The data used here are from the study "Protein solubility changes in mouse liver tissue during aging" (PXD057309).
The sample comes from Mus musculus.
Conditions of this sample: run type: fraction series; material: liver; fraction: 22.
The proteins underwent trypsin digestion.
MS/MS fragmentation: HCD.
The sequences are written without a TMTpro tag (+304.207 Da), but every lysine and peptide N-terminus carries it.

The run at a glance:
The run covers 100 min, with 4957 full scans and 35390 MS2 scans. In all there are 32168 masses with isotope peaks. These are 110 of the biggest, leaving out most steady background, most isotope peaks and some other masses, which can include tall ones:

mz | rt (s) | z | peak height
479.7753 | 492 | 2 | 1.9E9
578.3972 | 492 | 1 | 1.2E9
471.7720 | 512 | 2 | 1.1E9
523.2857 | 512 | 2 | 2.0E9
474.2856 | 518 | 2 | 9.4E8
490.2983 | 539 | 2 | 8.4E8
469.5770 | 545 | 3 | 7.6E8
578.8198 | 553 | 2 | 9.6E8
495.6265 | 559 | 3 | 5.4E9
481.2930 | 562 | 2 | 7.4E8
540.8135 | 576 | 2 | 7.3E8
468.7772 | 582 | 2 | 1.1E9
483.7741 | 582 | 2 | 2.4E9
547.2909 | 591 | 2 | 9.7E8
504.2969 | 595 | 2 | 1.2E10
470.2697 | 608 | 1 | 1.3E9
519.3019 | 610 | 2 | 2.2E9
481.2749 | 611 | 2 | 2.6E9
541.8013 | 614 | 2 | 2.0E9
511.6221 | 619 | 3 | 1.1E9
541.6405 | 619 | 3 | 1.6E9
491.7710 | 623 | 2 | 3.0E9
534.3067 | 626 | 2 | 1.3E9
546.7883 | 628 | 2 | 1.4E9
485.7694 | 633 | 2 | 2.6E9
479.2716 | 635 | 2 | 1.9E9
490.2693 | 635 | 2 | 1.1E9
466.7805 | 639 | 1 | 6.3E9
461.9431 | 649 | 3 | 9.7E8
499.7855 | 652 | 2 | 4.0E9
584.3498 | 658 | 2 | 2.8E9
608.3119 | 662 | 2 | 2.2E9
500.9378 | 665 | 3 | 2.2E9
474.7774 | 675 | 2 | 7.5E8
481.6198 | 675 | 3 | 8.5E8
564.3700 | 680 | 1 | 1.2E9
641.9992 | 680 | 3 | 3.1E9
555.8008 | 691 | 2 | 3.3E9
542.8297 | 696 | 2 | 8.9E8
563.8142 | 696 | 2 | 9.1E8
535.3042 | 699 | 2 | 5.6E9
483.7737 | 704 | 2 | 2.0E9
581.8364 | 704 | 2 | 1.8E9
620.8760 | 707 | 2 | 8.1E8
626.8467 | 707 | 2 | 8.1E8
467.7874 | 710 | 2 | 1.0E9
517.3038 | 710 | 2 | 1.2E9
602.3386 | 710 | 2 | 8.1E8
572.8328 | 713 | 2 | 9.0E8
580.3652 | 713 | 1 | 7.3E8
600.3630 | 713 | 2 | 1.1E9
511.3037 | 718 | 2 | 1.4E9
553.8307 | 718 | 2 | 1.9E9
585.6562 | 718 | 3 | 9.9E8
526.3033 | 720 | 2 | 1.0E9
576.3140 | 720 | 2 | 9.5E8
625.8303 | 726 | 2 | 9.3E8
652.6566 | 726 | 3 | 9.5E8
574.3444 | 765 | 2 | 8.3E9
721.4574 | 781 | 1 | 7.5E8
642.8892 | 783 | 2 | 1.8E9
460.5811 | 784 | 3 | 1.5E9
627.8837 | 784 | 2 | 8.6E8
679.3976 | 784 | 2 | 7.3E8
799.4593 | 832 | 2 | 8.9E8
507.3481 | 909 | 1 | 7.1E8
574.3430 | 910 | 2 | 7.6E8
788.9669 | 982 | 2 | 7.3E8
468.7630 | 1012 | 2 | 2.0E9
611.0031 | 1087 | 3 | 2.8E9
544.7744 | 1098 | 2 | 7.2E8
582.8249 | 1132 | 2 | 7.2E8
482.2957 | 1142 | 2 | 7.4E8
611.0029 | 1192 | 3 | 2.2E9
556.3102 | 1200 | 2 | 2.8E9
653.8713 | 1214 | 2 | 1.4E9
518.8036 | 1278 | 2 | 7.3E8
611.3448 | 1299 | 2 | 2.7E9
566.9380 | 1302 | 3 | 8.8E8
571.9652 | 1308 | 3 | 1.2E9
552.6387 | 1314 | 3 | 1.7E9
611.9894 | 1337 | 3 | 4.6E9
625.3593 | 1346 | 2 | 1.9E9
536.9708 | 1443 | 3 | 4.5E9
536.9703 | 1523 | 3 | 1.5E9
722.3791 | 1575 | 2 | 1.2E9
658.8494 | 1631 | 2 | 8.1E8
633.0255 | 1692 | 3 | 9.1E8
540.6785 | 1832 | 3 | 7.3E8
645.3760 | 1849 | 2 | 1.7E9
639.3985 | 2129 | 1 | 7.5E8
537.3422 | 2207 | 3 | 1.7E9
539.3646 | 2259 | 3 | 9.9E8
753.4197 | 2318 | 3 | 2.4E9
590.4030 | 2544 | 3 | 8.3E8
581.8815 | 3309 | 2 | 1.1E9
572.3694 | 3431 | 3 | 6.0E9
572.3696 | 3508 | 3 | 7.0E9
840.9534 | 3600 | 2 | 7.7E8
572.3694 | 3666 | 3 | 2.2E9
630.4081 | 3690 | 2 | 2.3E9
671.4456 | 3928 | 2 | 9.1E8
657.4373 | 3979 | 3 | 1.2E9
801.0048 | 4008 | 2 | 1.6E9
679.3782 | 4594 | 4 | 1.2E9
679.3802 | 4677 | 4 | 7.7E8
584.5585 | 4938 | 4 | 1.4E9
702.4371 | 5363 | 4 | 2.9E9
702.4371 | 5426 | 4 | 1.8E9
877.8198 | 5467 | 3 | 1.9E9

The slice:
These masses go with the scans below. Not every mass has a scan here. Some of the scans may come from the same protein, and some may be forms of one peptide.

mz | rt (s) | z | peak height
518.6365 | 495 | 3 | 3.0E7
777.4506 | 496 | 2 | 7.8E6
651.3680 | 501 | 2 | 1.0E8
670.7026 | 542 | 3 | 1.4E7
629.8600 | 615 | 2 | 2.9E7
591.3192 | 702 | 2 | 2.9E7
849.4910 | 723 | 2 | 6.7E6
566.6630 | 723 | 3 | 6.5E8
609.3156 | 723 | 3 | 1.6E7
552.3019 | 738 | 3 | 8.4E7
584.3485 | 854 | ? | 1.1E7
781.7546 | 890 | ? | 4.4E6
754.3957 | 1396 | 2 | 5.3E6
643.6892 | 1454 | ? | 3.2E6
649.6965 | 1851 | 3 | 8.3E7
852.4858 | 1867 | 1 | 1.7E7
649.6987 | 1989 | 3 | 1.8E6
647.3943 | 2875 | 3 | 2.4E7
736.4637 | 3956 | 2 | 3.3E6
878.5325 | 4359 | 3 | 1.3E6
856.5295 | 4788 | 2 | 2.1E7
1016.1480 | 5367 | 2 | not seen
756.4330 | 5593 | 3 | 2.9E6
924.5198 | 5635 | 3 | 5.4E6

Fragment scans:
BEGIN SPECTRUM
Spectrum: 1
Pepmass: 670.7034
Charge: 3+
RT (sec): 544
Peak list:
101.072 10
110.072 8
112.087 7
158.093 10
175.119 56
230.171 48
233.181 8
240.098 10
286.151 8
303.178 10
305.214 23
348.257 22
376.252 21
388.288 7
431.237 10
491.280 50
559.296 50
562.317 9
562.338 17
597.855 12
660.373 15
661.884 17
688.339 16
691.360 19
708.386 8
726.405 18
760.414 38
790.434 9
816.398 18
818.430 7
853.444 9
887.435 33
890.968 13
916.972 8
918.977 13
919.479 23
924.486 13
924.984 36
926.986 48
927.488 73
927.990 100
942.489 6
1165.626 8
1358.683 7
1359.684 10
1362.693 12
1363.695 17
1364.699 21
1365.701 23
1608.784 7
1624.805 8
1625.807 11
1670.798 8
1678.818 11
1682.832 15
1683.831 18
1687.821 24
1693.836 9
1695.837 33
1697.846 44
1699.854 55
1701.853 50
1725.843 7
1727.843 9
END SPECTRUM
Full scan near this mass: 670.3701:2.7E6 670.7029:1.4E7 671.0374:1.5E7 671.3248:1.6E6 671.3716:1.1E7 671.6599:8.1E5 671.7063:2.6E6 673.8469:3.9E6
Sequence: ADAEKAQEQQQR 0.99
Interpreted peaks: 175.119 is y(1) +R, 303.178 is y(2) +Q, 431.237 is y(3) +Q, 559.296 is y(4) +Q, 688.339 is y(5) +E, 816.398 is y(6) +Q, 887.435 is y(7) +A, 660.373 is y(8)(2+) +K, 760.414 is y(10)(2+) +AE, 376.252 is b(1) +A, 491.280 is b(2) +D, 562.317 is b(3) +A, 691.360 is b(4) +E, 562.338 is b(5)(2+) +K, 597.855 is b(6)(2+) +A, 661.884 is b(7)(2+) +Q, 726.405 is b(8)(2+) +E, 790.434 is b(9)(2+) +Q, 158.093 is y(1)-17, 286.151 is y(2)-17, 348.257 is a(1), 101.072 is immonium Q, 112.087 is immonium R-17, 305.214 is cleaved tag

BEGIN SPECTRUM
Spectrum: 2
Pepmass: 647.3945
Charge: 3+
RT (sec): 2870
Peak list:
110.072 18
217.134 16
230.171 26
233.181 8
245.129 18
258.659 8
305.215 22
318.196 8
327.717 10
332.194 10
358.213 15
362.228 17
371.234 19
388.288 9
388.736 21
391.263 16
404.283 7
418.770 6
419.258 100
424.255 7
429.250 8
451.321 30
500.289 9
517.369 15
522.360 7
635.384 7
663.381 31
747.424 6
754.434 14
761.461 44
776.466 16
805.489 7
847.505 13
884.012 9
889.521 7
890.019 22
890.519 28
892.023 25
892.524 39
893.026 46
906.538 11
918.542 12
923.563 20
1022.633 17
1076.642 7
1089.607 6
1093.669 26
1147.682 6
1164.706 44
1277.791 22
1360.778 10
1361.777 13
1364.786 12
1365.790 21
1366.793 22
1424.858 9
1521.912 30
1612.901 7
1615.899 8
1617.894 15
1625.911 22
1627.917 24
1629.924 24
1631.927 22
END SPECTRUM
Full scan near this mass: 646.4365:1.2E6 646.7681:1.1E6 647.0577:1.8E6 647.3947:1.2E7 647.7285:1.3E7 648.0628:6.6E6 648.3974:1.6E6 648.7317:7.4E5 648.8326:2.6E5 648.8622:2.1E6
Sequence: NPFLAAVTTNRK 0.99
Interpreted peaks: 451.321 is y(1) +K, 923.563 is y(5), 1022.633 is y(6) +V, 1093.669 is y(7) +A, 1164.706 is y(8) +A, 1277.791 is y(9) +L, 1424.858 is y(10) +F, 1521.912 is y(11) +P, 761.461 is y(11)(2+), 419.258 is b(1) +N, 663.381 is b(3) +PF, 776.466 is b(4) +L, 847.505 is b(5) +A, 918.542 is b(6) +A, 805.489 is y(4)-17, 906.538 is y(5)-17, 1076.642 is y(7)-17, 1147.682 is y(8)-17, 391.263 is a(1), 635.384 is a(3), 217.134 is PF-28 internal, 245.129 is PF internal, 358.213 is PFL internal, 429.250 is PFLA internal, 500.289 is PFLAA internal, 305.215 is cleaved tag

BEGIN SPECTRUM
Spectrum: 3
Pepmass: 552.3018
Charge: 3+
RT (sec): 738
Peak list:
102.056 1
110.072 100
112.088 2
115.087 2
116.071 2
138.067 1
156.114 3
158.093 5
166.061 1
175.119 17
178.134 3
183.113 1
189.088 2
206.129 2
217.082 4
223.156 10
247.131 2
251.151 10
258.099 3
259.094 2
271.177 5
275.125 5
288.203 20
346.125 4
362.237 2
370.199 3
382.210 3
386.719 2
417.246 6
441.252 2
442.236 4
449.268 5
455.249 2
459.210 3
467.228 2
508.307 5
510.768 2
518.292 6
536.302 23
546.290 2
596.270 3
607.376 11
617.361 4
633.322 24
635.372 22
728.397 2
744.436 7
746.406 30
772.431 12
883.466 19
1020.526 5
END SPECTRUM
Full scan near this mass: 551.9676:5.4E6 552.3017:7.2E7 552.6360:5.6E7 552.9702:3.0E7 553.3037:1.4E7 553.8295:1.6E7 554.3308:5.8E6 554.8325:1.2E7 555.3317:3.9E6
Sequence: GSSVHHLSEELR 0.99
Interpreted peaks: 175.119 is y(1) +R, 288.203 is y(2) +L, 417.246 is y(3) +E, 546.290 is y(4) +E, 633.322 is y(5) +S, 746.406 is y(6) +L, 883.466 is y(7) +H, 442.236 is y(7)(2+), 1020.526 is y(8) +H, 510.768 is y(8)(2+), 362.237 is b(1) +G, 449.268 is b(2) +S, 536.302 is b(3) +S, 635.372 is b(4) +V, 772.431 is b(5) +H, 386.719 is b(5)(2+), 455.249 is b(6)(2+) +H, 158.093 is y(1)-17, 271.177 is y(2)-17, 728.397 is y(6)-18, 518.292 is b(3)-18, 617.361 is b(4)-18, 508.307 is a(3), 607.376 is a(4), 744.436 is a(5), 189.088 is SE-28 internal, 217.082 is SE internal, 223.156 is HL-28 internal, 247.131 is HH-28 internal, 251.151 is HL internal, 259.094 is EE internal, 275.125 is HH internal, 346.125 is SEE internal, 459.210 is LSEE internal, 467.228 is HLSE internal, 102.056 is immonium E, 110.072 is immonium H, 112.088 is immonium R-17

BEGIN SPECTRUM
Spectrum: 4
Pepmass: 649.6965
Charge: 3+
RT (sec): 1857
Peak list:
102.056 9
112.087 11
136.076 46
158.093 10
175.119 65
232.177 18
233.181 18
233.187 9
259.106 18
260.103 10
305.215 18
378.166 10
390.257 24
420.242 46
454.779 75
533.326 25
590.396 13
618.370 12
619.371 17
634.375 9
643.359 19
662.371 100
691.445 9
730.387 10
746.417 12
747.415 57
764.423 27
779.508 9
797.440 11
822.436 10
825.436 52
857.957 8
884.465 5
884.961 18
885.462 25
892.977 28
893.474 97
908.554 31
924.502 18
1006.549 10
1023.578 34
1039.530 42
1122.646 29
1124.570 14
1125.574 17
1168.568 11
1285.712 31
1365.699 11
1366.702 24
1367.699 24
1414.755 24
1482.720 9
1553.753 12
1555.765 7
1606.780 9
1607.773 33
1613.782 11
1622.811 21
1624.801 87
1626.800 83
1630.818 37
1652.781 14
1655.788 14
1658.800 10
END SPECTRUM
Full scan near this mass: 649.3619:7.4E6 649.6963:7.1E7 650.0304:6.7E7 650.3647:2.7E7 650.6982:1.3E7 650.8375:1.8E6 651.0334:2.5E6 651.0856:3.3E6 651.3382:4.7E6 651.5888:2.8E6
Sequence: DIEYVDEATKR 0.99
Interpreted peaks: 175.119 is y(1) +R, 779.508 is y(4) +ATK, 390.257 is y(4)(2+), 908.554 is y(5) +E, 454.779 is y(5)(2+), 1023.578 is y(6) +D, 1122.646 is y(7) +V, 1285.712 is y(8) +Y, 643.359 is y(8)(2+), 1414.755 is y(9) +E, 764.423 is y(10)(2+) +I, 420.242 is b(1) +D, 533.326 is b(2) +I, 662.371 is b(3) +E, 825.436 is b(4) +Y, 924.502 is b(5) +V, 1039.530 is b(6) +D, 1168.568 is b(7) +E, 158.093 is y(1)-17, 590.396 is y(2)-17, 691.445 is y(3)-17, 1006.549 is y(6)-17, 634.375 is a(3), 797.440 is a(4), 378.166 is YVD internal, 102.056 is immonium E, 112.087 is immonium R-17, 136.076 is immonium Y, 305.215 is cleaved tag

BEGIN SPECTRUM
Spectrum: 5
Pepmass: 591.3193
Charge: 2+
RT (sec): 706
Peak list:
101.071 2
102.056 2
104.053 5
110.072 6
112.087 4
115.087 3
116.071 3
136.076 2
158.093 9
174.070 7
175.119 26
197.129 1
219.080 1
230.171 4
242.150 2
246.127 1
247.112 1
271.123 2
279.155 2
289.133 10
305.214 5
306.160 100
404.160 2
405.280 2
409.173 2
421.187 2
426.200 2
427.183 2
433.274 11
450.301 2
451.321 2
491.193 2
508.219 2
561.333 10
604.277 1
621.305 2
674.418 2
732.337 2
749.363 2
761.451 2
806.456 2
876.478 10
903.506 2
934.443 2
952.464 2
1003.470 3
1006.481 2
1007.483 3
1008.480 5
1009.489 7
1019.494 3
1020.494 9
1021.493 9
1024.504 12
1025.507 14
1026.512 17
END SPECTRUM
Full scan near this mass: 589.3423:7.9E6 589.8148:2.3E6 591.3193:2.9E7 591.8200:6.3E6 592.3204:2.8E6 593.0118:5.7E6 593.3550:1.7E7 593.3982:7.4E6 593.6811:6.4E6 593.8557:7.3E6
Sequence: QQLSDMR 0.99
Interpreted peaks: 175.119 is y(1) +R, 306.160 is y(2) +M, 421.187 is y(3) +D, 508.219 is y(4) +S, 621.305 is y(5) +L, 749.363 is y(6) +Q, 433.274 is b(1) +Q, 561.333 is b(2) +Q, 674.418 is b(3) +L, 761.451 is b(4) +S, 876.478 is b(5) +D, 158.093 is y(1)-17, 289.133 is y(2)-17, 404.160 is y(3)-17, 491.193 is y(4)-17, 604.277 is y(5)-17, 732.337 is y(6)-17, 405.280 is a(1), 242.150 is QL internal, 101.071 is immonium Q, 104.053 is immonium M, 112.087 is immonium R-17, 305.214 is cleaved tag

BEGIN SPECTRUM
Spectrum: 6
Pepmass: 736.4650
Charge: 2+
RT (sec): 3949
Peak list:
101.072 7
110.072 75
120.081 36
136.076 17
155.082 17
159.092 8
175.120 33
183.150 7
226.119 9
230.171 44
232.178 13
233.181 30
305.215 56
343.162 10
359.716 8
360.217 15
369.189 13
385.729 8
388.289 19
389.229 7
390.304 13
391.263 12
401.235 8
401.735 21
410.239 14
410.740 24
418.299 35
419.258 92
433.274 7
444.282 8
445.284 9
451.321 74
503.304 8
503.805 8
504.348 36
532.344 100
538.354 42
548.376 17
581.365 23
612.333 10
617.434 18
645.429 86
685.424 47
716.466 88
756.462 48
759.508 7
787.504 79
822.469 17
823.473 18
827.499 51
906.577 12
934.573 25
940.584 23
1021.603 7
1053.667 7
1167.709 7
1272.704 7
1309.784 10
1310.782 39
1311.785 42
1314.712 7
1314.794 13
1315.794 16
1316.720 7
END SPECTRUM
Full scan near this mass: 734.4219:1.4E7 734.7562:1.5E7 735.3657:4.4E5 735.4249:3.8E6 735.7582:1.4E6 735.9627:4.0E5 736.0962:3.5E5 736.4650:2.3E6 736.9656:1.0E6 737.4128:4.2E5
Sequence: NLLAAFSK 0.99
Interpreted peaks: 451.321 is y(1) +K, 538.354 is y(2) +S, 685.424 is y(3) +F, 756.462 is y(4) +A, 827.499 is y(5) +A, 940.584 is y(6) +L, 1053.667 is y(7) +L, 419.258 is b(1) +N, 532.344 is b(2) +L, 645.429 is b(3) +L, 716.466 is b(4) +A, 787.504 is b(5) +A, 934.573 is b(6) +F, 1021.603 is b(7) +S, 391.263 is a(1), 504.348 is a(2), 617.434 is a(3), 759.508 is a(5), 906.577 is a(6), 120.081 is immonium F, 305.215 is cleaved tag

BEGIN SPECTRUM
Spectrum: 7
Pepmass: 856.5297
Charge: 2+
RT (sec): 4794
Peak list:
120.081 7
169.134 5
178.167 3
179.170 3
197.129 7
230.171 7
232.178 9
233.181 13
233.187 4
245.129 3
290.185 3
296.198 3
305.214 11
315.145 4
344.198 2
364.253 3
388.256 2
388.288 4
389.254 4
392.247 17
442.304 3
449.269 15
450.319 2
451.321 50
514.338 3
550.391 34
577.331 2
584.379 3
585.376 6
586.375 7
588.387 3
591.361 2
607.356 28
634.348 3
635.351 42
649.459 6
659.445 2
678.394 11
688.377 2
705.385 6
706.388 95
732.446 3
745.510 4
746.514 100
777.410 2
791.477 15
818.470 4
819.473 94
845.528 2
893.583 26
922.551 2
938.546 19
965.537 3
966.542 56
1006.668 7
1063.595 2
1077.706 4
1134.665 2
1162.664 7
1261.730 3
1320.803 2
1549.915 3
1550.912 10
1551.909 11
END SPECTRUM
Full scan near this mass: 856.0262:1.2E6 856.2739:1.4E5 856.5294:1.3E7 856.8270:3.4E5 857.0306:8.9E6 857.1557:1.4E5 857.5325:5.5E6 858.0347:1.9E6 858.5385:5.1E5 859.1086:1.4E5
Sequence: SGWALFPVVK 0.99
Interpreted peaks: 451.321 is y(1) +K, 550.391 is y(2) +V, 649.459 is y(3) +V, 746.514 is y(4) +P, 893.583 is y(5) +F, 1006.668 is y(6) +L, 1077.706 is y(7) +A, 1320.803 is y(9) +GW, 392.247 is b(1) +S, 449.269 is b(2) +G, 635.351 is b(3) +W, 706.388 is b(4) +A, 819.473 is b(5) +L, 966.542 is b(6) +F, 1063.595 is b(7) +P, 1162.664 is b(8) +V, 1261.730 is b(9) +V, 688.377 is b(4)-18, 364.253 is a(1), 607.356 is a(3), 678.394 is a(4), 791.477 is a(5), 938.546 is a(6), 1134.665 is a(8), 169.134 is PV-28 internal, 197.129 is PV internal, 245.129 is FP internal, 296.198 is PVV internal, 315.145 is GWA internal, 344.198 is FPV internal, 120.081 is immonium F, 305.214 is cleaved tag

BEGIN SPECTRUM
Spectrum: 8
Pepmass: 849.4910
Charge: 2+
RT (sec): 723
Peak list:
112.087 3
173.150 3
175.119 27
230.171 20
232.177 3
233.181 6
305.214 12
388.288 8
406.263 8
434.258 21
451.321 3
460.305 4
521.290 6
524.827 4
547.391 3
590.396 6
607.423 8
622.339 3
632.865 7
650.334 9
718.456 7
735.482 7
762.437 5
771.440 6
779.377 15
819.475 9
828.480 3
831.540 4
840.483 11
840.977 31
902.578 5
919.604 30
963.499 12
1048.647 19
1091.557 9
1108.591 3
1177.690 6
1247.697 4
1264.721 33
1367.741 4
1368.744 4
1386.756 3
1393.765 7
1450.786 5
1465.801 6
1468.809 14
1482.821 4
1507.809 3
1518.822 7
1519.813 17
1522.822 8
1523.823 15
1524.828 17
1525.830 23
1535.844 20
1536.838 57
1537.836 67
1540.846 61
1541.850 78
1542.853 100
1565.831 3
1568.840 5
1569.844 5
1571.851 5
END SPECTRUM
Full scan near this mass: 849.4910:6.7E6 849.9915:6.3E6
Sequence: ESEEALQKR 0.99
Interpreted peaks: 175.119 is y(1) +R, 607.423 is y(2) +K, 735.482 is y(3) +Q, 919.604 is y(5) +AL, 460.305 is y(5)(2+), 1048.647 is y(6) +E, 524.827 is y(6)(2+), 1177.690 is y(7) +E, 1264.721 is y(8) +S, 632.865 is y(8)(2+), 434.258 is b(1) +E, 521.290 is b(2) +S, 650.334 is b(3) +E, 779.377 is b(4) +E, 963.499 is b(6) +AL, 1091.557 is b(7) +Q, 762.437 is b(8)(2+) +K, 590.396 is y(2)-17, 718.456 is y(3)-17, 831.540 is y(4)-17, 902.578 is y(5)-17, 1247.697 is y(8)-17, 406.263 is a(1), 622.339 is a(3), 840.483 is prec-18(2+), 840.977 is prec-17(2+), 112.087 is immonium R-17, 305.214 is cleaved tag

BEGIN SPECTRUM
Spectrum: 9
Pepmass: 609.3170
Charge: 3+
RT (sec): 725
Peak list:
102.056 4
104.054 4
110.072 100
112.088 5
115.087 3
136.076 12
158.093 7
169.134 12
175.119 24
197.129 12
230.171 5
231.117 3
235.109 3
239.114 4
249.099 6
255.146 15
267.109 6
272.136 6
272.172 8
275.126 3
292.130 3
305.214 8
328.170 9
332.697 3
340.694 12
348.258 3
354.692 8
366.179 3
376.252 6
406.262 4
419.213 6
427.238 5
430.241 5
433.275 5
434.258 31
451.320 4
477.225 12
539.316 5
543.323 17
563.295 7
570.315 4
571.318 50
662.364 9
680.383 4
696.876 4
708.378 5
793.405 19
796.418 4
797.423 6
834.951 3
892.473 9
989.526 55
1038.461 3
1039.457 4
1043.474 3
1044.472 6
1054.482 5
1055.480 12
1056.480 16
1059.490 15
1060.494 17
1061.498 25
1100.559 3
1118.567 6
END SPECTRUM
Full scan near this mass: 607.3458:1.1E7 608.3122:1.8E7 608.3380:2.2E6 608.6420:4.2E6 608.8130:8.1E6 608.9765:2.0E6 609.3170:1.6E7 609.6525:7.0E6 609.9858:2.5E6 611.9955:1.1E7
Sequence: EHHEPVMVYQPR 0.99
Interpreted peaks: 175.119 is y(1) +R, 272.172 is y(2) +P, 563.295 is y(4) +YQ, 662.364 is y(5) +V, 793.405 is y(6) +M, 892.473 is y(7) +V, 989.526 is y(8) +P, 1118.567 is y(9) +E, 434.258 is b(1) +E, 571.318 is b(2) +H, 708.378 is b(3) +H, 354.692 is b(3)(2+), 419.213 is b(4)(2+) +E, 158.093 is y(1)-17, 255.146 is y(2)-17, 1100.559 is y(9)-18, 406.262 is a(1), 543.323 is a(2), 680.383 is a(3), 169.134 is PV-28 internal, 197.129 is PV internal, 231.117 is VM internal, 239.114 is HE-28 internal, 249.099 is HE-18 internal, 267.109 is HE internal, 275.126 is HH internal, 292.130 is YQ internal, 328.170 is PVM internal, 427.238 is PVMV internal, 102.056 is immonium E, 104.054 is immonium M, 110.072 is immonium H, 112.088 is immonium R-17, 136.076 is immonium Y, 305.214 is cleaved tag

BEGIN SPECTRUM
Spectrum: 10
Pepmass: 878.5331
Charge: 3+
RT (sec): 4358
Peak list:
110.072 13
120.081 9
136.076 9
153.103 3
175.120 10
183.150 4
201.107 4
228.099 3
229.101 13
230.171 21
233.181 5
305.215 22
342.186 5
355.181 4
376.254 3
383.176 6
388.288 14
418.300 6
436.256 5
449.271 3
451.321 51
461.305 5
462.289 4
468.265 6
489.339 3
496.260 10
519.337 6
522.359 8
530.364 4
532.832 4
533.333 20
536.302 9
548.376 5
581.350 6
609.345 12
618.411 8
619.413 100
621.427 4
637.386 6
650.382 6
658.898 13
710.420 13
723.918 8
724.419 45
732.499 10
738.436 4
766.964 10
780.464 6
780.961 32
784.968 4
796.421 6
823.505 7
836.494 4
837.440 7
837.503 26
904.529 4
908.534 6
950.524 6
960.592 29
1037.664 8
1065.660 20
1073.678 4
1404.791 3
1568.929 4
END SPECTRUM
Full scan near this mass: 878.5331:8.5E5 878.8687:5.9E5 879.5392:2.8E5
Sequence: GSSPKPPGMILPMIPAK 0.99
Interpreted peaks: 451.321 is y(1) +K, 522.359 is y(2) +A, 619.413 is y(3) +P, 732.499 is y(4) +I, 960.592 is y(6) +PM, 1073.678 is y(7) +L, 1568.929 is y(12), 784.968 is y(12)(2+), 449.271 is b(2) +GS, 536.302 is b(3) +S, 1065.660 is b(5) +PK, 533.333 is b(5)(2+), 658.898 is b(8)(2+) +PPG, 724.419 is b(9)(2+) +M, 780.961 is b(10)(2+) +I, 837.503 is b(11)(2+) +L, 650.382 is b(8)-17(2+), 1037.664 is a(5), 201.107 is PM-28 internal, 229.101 is PM internal, 342.186 is LPM internal, 383.176 is PPGM internal, 496.260 is PPGMI internal, 530.364 is PK internal, 609.345 is PPGMIL internal, 305.215 is cleaved tag

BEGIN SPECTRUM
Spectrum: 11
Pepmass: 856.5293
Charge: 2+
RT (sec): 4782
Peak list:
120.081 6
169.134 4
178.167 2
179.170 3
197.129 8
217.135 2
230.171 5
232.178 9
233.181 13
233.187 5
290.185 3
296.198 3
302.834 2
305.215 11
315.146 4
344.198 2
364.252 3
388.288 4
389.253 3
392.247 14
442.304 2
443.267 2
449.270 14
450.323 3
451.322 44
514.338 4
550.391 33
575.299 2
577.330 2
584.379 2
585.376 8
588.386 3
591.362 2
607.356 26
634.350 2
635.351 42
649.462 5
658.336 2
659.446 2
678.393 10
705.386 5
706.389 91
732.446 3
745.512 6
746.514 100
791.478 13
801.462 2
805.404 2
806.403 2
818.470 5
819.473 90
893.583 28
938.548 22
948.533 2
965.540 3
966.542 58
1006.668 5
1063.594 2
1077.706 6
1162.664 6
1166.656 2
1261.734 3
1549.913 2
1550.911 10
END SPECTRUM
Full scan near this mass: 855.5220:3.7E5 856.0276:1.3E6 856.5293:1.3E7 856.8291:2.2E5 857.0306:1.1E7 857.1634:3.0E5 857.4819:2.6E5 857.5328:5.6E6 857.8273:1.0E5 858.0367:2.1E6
The same precursor as scan 7 and at about the same time. The peaks in common include that scan's b(9), y(1), y(2), y(3), y(4), y(5), y(6) and y(7).
Sequence: SGWALFPVVK 0.99
Interpreted peaks: 451.322 is y(1) +K, 550.391 is y(2) +V, 649.462 is y(3) +V, 746.514 is y(4) +P, 893.583 is y(5) +F, 1006.668 is y(6) +L, 1077.706 is y(7) +A, 392.247 is b(1) +S, 449.270 is b(2) +G, 635.351 is b(3) +W, 706.389 is b(4) +A, 819.473 is b(5) +L, 966.542 is b(6) +F, 1063.594 is b(7) +P, 1162.664 is b(8) +V, 1261.734 is b(9) +V, 801.462 is b(5)-18, 948.533 is b(6)-18, 364.252 is a(1), 607.356 is a(3), 678.393 is a(4), 791.478 is a(5), 938.548 is a(6), 169.134 is PV-28 internal, 197.129 is PV internal, 296.198 is PVV internal, 315.146 is GWA internal, 344.198 is FPV internal, 443.267 is FPVV internal, 120.081 is immonium F, 305.215 is cleaved tag

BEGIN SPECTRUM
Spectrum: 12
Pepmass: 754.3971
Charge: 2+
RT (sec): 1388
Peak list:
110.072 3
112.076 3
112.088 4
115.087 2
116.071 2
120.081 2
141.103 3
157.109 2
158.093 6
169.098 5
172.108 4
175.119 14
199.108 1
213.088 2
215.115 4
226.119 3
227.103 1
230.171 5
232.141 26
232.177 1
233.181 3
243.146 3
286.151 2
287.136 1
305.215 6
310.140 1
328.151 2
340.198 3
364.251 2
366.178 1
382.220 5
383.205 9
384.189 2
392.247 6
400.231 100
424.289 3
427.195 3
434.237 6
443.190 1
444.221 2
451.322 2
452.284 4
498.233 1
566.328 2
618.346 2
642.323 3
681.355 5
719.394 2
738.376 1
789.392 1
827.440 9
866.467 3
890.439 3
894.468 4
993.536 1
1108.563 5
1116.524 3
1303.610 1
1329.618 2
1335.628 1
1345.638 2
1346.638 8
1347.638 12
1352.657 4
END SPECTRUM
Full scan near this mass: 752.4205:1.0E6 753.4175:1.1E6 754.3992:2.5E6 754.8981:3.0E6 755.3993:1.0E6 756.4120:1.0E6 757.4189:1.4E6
Sequence: SPETFPTPDGR 0.90
Interpreted peaks: 175.119 is y(1) +R, 232.141 is y(2) +G, 444.221 is y(4) +PD, 642.323 is y(6) +PT, 789.392 is y(7) +F, 890.439 is y(8) +T, 392.247 is b(1) +S, 618.346 is b(3) +PE, 719.394 is b(4) +T, 866.467 is b(5) +F, 157.109 is y(1)-18, 158.093 is y(1)-17, 215.115 is y(2)-17, 427.195 is y(4)-17, 364.251 is a(1), 310.140 is PET-18 internal, 328.151 is PET internal, 112.088 is immonium R-17, 120.081 is immonium F, 305.215 is cleaved tag

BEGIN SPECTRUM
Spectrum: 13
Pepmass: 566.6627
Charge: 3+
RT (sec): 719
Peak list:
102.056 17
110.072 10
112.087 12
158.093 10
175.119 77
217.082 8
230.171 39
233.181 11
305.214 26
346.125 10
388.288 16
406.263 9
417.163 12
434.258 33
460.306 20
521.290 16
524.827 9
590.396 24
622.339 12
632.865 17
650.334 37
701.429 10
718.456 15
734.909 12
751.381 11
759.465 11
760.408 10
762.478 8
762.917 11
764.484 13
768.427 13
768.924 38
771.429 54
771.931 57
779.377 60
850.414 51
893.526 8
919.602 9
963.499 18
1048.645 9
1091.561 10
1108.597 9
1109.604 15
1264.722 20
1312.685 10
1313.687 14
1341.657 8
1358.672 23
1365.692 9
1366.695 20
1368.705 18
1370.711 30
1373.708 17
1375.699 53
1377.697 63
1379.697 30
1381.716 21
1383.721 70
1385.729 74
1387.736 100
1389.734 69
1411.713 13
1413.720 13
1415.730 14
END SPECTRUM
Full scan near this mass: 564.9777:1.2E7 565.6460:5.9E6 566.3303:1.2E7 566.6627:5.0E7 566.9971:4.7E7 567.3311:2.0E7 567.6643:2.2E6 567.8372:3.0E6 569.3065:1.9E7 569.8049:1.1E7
The same neutral mass as scan 8, at another charge and at about the same time. The peaks in common include that scan's b(7), y(1), y(5), y(5)(2+), y(6), y(6)(2+), y(8) and y(8)(2+).
Sequence: ESEEALQKR 0.99
Interpreted peaks: 175.119 is y(1) +R, 919.602 is y(5), 460.306 is y(5)(2+), 1048.645 is y(6) +E, 524.827 is y(6)(2+), 1264.722 is y(8) +SE, 632.865 is y(8)(2+), 434.258 is b(1) +E, 521.290 is b(2) +S, 650.334 is b(3) +E, 779.377 is b(4) +E, 850.414 is b(5) +A, 963.499 is b(6) +L, 1091.561 is b(7) +Q, 158.093 is y(1)-17, 590.396 is y(2)-17, 718.456 is y(3)-17, 406.263 is a(1), 622.339 is a(3), 751.381 is a(4), 346.125 is SEE internal, 417.163 is SEEA internal, 102.056 is immonium E, 112.087 is immonium R-17, 305.214 is cleaved tag

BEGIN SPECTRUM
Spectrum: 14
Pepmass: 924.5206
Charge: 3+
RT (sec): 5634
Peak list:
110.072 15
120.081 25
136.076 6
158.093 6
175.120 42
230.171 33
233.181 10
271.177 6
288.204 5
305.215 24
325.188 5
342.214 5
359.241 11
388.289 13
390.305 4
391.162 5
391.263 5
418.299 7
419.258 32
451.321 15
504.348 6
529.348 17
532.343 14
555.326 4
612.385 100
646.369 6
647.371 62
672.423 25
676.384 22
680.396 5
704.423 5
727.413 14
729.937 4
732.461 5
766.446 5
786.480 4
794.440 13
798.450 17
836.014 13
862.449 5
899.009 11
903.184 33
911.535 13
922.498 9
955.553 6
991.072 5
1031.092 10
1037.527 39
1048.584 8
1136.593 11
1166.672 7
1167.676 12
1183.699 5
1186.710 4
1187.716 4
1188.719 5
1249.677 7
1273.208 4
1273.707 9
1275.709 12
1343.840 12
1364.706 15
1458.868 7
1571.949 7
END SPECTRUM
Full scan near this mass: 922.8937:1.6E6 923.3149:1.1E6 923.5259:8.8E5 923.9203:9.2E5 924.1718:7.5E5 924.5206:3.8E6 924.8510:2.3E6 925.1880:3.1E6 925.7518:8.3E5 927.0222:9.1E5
Sequence: NLDFQDVLDKLADM(ox)GIAIR 0.99
Interpreted peaks: 175.120 is y(1) +R, 288.204 is y(2) +I, 359.241 is y(3) +A, 529.348 is y(5) +GI, 676.384 is y(6) +M(ox), 862.449 is y(8) +AD, 704.423 is y(10)(2+) +KL, 419.258 is b(1) +N, 532.343 is b(2) +L, 647.371 is b(3) +D, 794.440 is b(4) +F, 922.498 is b(5) +Q, 1037.527 is b(6) +D, 1136.593 is b(7) +V, 1249.677 is b(8) +L, 1364.706 is b(9) +D, 899.009 is b(10)(2+) +K, 955.553 is b(11)(2+) +L, 991.072 is b(12)(2+) +A, 1048.584 is b(13)(2+) +D, 158.093 is y(1)-17, 271.177 is y(2)-17, 342.214 is y(3)-17, 612.385 is y(6)-64, 727.413 is y(7)-64, 798.450 is y(8)-64, 911.535 is y(9)-64, 1343.840 is y(10)-64, 672.423 is y(10)-64(2+), 1458.868 is y(11)-64, 1571.949 is y(12)-64, 391.263 is a(1), 504.348 is a(2), 766.446 is a(4), 903.184 is prec-64(3+), 391.162 is DFQ internal, 732.461 is DKLA internal, 120.081 is immonium F, 305.215 is cleaved tag

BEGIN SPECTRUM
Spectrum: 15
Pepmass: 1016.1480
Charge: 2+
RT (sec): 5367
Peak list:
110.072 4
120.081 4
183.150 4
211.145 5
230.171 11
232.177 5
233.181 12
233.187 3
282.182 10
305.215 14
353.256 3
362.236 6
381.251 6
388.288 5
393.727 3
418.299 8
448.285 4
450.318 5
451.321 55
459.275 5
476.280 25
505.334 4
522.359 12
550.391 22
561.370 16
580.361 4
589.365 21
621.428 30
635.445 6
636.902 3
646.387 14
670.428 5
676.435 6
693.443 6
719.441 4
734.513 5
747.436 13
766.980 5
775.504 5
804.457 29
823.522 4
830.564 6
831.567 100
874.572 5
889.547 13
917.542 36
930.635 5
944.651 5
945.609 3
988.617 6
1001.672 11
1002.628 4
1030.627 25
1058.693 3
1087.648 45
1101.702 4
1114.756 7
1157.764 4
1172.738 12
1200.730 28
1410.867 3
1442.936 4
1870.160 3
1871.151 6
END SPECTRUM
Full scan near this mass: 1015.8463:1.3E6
Sequence: GNIGTGLLGLPLAVK 0.99
Interpreted peaks: 451.321 is y(1) +K, 550.391 is y(2) +V, 621.428 is y(3) +A, 734.513 is y(4) +L, 831.567 is y(5) +P, 944.651 is y(6) +L, 1001.672 is y(7) +G, 1114.756 is y(8) +L, 1442.936 is y(12), 362.236 is b(1) +G, 476.280 is b(2) +N, 589.365 is b(3) +I, 646.387 is b(4) +G, 747.436 is b(5) +T, 804.457 is b(6) +G, 917.542 is b(7) +L, 1030.627 is b(8) +L, 1087.648 is b(9) +G, 1200.730 is b(10) +L, 1410.867 is b(12) +PL, 448.285 is a(2), 561.370 is a(3), 719.441 is a(5), 889.547 is a(7), 1002.628 is a(8), 1172.738 is a(10), 183.150 is LP-28 internal, 211.145 is LP internal, 282.182 is PLA internal, 381.251 is LGLP internal, 305.215 is cleaved tag

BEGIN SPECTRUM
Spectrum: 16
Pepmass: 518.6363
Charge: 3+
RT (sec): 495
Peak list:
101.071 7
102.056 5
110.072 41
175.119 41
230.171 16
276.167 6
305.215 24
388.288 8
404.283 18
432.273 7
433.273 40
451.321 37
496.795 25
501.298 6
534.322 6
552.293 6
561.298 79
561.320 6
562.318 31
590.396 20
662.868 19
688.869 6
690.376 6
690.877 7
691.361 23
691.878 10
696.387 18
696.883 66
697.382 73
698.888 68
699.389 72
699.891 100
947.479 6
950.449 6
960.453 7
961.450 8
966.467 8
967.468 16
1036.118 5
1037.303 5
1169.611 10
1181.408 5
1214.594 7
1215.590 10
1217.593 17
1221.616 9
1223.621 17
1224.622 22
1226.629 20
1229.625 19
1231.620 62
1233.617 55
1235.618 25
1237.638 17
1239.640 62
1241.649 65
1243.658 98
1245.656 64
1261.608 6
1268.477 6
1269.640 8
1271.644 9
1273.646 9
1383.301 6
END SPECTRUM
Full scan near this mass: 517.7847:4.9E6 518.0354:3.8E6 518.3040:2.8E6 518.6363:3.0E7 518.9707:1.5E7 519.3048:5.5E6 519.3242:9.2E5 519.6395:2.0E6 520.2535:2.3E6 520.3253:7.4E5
Sequence: QEEQQRK 0.90
Interpreted peaks: 451.321 is y(1) +K, 432.273 is y(4)(2+) +QQR, 496.795 is y(5)(2+) +E, 561.320 is y(6)(2+) +E, 433.273 is b(1) +Q, 562.318 is b(2) +E, 691.361 is b(3) +E, 947.479 is b(5) +QQ, 552.293 is b(6)(2+) +R, 590.396 is y(2)-17, 534.322 is a(2), 101.071 is immonium Q, 102.056 is immonium E, 305.215 is cleaved tag

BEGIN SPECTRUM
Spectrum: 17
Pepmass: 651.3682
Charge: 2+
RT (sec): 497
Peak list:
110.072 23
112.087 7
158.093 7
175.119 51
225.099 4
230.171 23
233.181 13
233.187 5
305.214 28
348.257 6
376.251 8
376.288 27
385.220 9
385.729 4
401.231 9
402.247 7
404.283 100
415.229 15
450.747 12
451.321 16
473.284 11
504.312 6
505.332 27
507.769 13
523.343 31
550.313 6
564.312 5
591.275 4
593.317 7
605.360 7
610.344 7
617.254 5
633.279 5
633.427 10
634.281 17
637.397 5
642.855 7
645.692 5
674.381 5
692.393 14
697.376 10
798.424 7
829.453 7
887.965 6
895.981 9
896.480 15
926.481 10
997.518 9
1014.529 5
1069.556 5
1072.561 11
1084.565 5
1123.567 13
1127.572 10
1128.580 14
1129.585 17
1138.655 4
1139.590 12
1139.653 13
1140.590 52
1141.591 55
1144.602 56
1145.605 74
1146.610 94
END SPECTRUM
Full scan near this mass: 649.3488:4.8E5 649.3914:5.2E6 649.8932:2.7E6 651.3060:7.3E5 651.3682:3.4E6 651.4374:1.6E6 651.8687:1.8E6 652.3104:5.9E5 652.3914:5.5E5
Sequence: AQTSHANLR 0.99
Interpreted peaks: 175.119 is y(1) +R, 402.247 is y(3) +NL, 473.284 is y(4) +A, 610.344 is y(5) +H, 697.376 is y(6) +S, 798.424 is y(7) +T, 926.481 is y(8) +Q, 376.251 is b(1) +A, 504.312 is b(2) +Q, 605.360 is b(3) +T, 692.393 is b(4) +S, 829.453 is b(5) +H, 415.229 is b(5)(2+), 450.747 is b(6)(2+) +A, 1014.529 is b(7) +N, 507.769 is b(7)(2+), 564.312 is b(8)(2+) +L, 158.093 is y(1)-17, 385.220 is y(3)-17, 593.317 is y(5)-17, 674.381 is b(4)-18, 348.257 is a(1), 642.855 is prec-17(2+), 110.072 is immonium H, 112.087 is immonium R-17, 305.214 is cleaved tag

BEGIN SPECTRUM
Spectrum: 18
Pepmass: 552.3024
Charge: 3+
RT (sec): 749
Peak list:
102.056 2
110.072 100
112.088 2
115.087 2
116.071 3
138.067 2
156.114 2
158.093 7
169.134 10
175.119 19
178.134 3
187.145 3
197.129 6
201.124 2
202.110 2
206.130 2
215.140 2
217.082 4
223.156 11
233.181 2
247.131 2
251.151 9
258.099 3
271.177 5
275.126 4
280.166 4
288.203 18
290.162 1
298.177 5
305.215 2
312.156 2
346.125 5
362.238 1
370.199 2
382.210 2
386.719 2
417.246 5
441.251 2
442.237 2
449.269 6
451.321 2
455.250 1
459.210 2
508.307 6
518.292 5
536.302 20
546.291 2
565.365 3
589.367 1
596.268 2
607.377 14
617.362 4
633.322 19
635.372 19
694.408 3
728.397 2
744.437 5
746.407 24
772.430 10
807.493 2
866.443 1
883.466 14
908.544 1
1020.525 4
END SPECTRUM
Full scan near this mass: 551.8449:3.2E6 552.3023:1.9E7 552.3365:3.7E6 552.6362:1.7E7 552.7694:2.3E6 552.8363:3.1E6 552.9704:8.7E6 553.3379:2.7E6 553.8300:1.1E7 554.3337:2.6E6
The same precursor as scan 3 and at about the same time. Shared peaks include scan 3's y(2), y(3), y(4), y(5), y(6), y(7), y(7)(2+) and y(8).
Sequence: GSSVHHLSEELR 0.99
Interpreted peaks: 175.119 is y(1) +R, 288.203 is y(2) +L, 417.246 is y(3) +E, 546.291 is y(4) +E, 633.322 is y(5) +S, 746.407 is y(6) +L, 883.466 is y(7) +H, 442.237 is y(7)(2+), 1020.525 is y(8) +H, 362.238 is b(1) +G, 449.269 is b(2) +S, 536.302 is b(3) +S, 635.372 is b(4) +V, 772.430 is b(5) +H, 386.719 is b(5)(2+), 455.250 is b(6)(2+) +H, 158.093 is y(1)-17, 271.177 is y(2)-17, 728.397 is y(6)-18, 866.443 is y(7)-17, 518.292 is b(3)-18, 617.362 is b(4)-18, 508.307 is a(3), 607.377 is a(4), 744.437 is a(5), 201.124 is LS internal, 217.082 is SE internal, 223.156 is HL-28 internal, 247.131 is HH-28 internal, 251.151 is HL internal, 275.126 is HH internal, 346.125 is SEE internal, 459.210 is LSEE internal, 102.056 is immonium E, 110.072 is immonium H, 112.088 is immonium R-17, 305.215 is cleaved tag

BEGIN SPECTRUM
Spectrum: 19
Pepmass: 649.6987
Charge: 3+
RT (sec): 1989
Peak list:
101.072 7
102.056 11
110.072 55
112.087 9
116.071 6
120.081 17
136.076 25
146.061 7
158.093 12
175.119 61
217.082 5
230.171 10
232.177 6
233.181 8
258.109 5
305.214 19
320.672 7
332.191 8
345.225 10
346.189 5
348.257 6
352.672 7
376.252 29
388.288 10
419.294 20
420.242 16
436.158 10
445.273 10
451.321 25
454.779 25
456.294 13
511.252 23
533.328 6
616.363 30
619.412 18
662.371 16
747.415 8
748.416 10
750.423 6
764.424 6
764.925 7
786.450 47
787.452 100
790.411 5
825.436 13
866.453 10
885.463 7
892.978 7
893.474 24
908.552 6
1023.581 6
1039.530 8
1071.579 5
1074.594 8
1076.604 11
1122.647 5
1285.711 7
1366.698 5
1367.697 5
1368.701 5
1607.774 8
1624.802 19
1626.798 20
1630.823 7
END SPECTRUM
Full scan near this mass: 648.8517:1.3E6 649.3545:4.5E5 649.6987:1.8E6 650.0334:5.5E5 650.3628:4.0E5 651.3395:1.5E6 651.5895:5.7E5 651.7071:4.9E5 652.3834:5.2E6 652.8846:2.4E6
The same precursor as scan 4, but 2 min later. Recurring here: scan 4's b(6), y(1), y(5), y(5)(2+), y(6), y(7), y(8) and y(10)(2+).
Sequence: DIEYVDEATKR 0.99
Interpreted peaks: 175.119 is y(1) +R, 908.552 is y(5), 454.779 is y(5)(2+), 1023.581 is y(6) +D, 1122.647 is y(7) +V, 1285.711 is y(8) +Y, 764.424 is y(10)(2+) +IE, 420.242 is b(1) +D, 533.328 is b(2) +I, 662.371 is b(3) +E, 825.436 is b(4) +Y, 1039.530 is b(6) +VD, 158.093 is y(1)-17, 102.056 is immonium E, 112.087 is immonium R-17, 136.076 is immonium Y, 305.214 is cleaved tag, 764.925 is y(10)(2+) M+1

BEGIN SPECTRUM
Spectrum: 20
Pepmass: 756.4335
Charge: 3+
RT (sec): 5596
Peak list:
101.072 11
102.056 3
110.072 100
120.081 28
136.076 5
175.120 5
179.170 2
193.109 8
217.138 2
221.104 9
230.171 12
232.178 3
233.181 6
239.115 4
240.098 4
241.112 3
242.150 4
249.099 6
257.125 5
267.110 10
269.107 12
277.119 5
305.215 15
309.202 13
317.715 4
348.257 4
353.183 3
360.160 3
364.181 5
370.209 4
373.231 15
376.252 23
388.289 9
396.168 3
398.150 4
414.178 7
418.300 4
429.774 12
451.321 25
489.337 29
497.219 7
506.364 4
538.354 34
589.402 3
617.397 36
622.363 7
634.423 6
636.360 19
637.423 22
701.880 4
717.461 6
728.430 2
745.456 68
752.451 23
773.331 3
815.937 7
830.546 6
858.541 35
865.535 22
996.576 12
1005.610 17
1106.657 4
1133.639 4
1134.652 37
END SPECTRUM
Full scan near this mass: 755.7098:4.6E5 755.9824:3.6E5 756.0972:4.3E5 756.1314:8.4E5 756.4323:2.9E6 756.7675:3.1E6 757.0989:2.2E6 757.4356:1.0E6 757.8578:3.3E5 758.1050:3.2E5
Sequence: ALQQIFEHMLDVSK 0.99
Interpreted peaks: 451.321 is y(1) +K, 538.354 is y(2) +S, 637.423 is y(3) +V, 752.451 is y(4) +D, 865.535 is y(5) +L, 996.576 is y(6) +M, 1133.639 is y(7) +H, 376.252 is b(1) +A, 489.337 is b(2) +L, 617.397 is b(3) +Q, 745.456 is b(4) +Q, 858.541 is b(5) +I, 1005.610 is b(6) +F, 1134.652 is b(7) +E, 636.360 is b(8)(2+) +H, 701.880 is b(9)(2+) +M, 815.937 is b(11)(2+) +LD, 728.430 is b(4)-17, 348.257 is a(1), 589.402 is a(3), 717.461 is a(4), 830.546 is a(5), 1106.657 is a(7), 239.115 is EH-28 internal, 241.112 is HM-28 internal, 242.150 is LQ internal, 249.099 is EH-18 internal, 257.125 is QQ internal, 267.110 is EH internal, 269.107 is HM internal, 277.119 is FE internal, 360.160 is MLD internal, 370.209 is LQQ internal, 396.168 is FEH-18 internal, 398.150 is EHM internal, 414.178 is FEH internal, 497.219 is HMLD internal, 101.072 is immonium Q, 102.056 is immonium E, 110.072 is immonium H, 120.081 is immonium F, 305.215 is cleaved tag

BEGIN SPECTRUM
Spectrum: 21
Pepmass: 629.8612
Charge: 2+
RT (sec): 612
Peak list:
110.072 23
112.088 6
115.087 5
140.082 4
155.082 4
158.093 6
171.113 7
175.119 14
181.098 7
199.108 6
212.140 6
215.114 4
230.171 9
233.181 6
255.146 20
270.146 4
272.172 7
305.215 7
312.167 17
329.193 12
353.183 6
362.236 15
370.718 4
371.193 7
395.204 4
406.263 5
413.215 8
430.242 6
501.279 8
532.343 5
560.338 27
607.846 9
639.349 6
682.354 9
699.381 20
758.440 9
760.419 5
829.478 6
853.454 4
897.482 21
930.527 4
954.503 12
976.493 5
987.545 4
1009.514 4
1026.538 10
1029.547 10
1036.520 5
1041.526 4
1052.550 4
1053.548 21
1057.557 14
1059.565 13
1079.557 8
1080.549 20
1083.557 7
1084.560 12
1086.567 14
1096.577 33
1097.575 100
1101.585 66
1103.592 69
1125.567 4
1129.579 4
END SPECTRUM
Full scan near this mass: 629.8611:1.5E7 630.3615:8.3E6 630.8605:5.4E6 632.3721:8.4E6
Sequence: GPTPTATGPR 0.99
Interpreted peaks: 175.119 is y(1) +R, 272.172 is y(2) +P, 329.193 is y(3) +G, 430.242 is y(4) +T, 501.279 is y(5) +A, 699.381 is y(7) +PT, 897.482 is y(9) +PT, 362.236 is b(1) +G, 560.338 is b(3) +PT, 758.440 is b(5) +PT, 829.478 is b(6) +A, 930.527 is b(7) +T, 987.545 is b(8) +G, 158.093 is y(1)-17, 255.146 is y(2)-17, 312.167 is y(3)-17, 413.215 is y(4)-17, 682.354 is y(7)-17, 532.343 is a(3), 270.146 is PTA internal, 371.193 is TPTA internal, 112.088 is immonium R-17, 305.215 is cleaved tag

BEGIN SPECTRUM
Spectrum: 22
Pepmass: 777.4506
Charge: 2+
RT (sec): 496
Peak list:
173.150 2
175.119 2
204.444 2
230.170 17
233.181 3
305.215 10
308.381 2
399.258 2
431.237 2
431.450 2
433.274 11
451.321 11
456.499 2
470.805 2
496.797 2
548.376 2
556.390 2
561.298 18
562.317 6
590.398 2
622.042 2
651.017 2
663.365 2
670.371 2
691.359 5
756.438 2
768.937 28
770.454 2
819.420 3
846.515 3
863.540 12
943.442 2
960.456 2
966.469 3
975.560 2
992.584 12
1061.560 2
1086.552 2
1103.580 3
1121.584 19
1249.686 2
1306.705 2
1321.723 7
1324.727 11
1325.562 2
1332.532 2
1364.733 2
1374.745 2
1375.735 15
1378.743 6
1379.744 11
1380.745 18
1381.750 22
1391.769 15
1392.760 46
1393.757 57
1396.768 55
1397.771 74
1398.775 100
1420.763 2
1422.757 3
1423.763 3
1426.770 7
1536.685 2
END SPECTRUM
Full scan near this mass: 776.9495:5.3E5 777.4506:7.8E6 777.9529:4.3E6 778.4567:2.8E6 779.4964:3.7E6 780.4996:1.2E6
Same neutral mass as scan 16, at another charge and at about the same time. Recurring here: scan 16's b(1), b(2), b(3), y(1) and y(5)(2+).
Sequence: QEEQQRK 0.98
Interpreted peaks: 451.321 is y(1) +K, 863.540 is y(4) +QQR, 992.584 is y(5) +E, 496.797 is y(5)(2+), 433.274 is b(1) +Q, 562.317 is b(2) +E, 691.359 is b(3) +E, 819.420 is b(4) +Q, 1103.580 is b(6) +QR, 590.398 is y(2)-17, 846.515 is y(4)-17, 975.560 is y(5)-17, 1086.552 is b(6)-17, 663.365 is a(3), 768.937 is prec-17(2+), 305.215 is cleaved tag

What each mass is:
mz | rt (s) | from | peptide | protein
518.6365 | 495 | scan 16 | QEEQQRK | Rrbp1
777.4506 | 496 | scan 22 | QEEQQRK | Rrbp1
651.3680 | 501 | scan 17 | AQTSHANLR | Rrbp1
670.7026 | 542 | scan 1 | ADAEKAQEQQQR | Rrbp1
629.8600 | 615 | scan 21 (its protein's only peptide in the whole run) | GPTPTATGPR | Map7d1 (rests on one peptide)
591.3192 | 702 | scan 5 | QQLSDMR | Rrbp1
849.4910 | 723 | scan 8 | ESEEALQKR | Rrbp1
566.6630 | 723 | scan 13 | ESEEALQKR | Rrbp1
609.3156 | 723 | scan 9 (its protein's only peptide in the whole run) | EHHEPVMVYQPR | Dapk1 (rests on one peptide)
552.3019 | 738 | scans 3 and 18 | GSSVHHLSEELR | Eppk1
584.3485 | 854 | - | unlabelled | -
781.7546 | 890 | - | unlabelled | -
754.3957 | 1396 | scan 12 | SPETFPTPDGR | Eppk1
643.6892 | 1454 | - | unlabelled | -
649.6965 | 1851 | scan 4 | DIEYVDEATKR | Eppk1
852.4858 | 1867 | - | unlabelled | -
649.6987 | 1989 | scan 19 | DIEYVDEATKR | Eppk1
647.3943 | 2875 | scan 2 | NPFLAAVTTNRK | Por
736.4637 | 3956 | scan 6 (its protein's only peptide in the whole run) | NLLAAFSK | Stag1 (rests on one peptide)
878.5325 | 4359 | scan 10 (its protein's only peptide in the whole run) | GSSPKPPGMILPMIPAK | Sh3pxd2b (rests on one peptide)
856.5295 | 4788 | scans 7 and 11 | SGWALFPVVK | Eppk1
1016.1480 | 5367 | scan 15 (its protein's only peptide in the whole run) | GNIGTGLLGLPLAVK | Slc36a1 (rests on one peptide)
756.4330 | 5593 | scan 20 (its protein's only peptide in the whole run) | ALQQIFEHMLDVSK | Complement C2 (B8JJN0) (rests on one peptide)
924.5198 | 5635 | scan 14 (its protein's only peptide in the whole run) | NLDFQDVLDKLADM(ox)GIAIR | Rtcb (rests on one peptide)

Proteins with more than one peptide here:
- Scans 1, 5, 8, 13, 16, 17 and 22: 5 peptides of Ribosome-binding protein 1 (Rrbp1, Q99PL5). These scans cover residues 1050-1056, 1078-1086, 1097-1117 and 1455-1461 of its 1605 residues.
- Scans 3, 4, 7, 11, 12, 18 and 19: 4 peptides of Epiplakin (Eppk1, Q8R0W0). These scans cover residues 1088-1098, 2086-2095, 2099-2109 and 2429-2440 of its 6548 residues.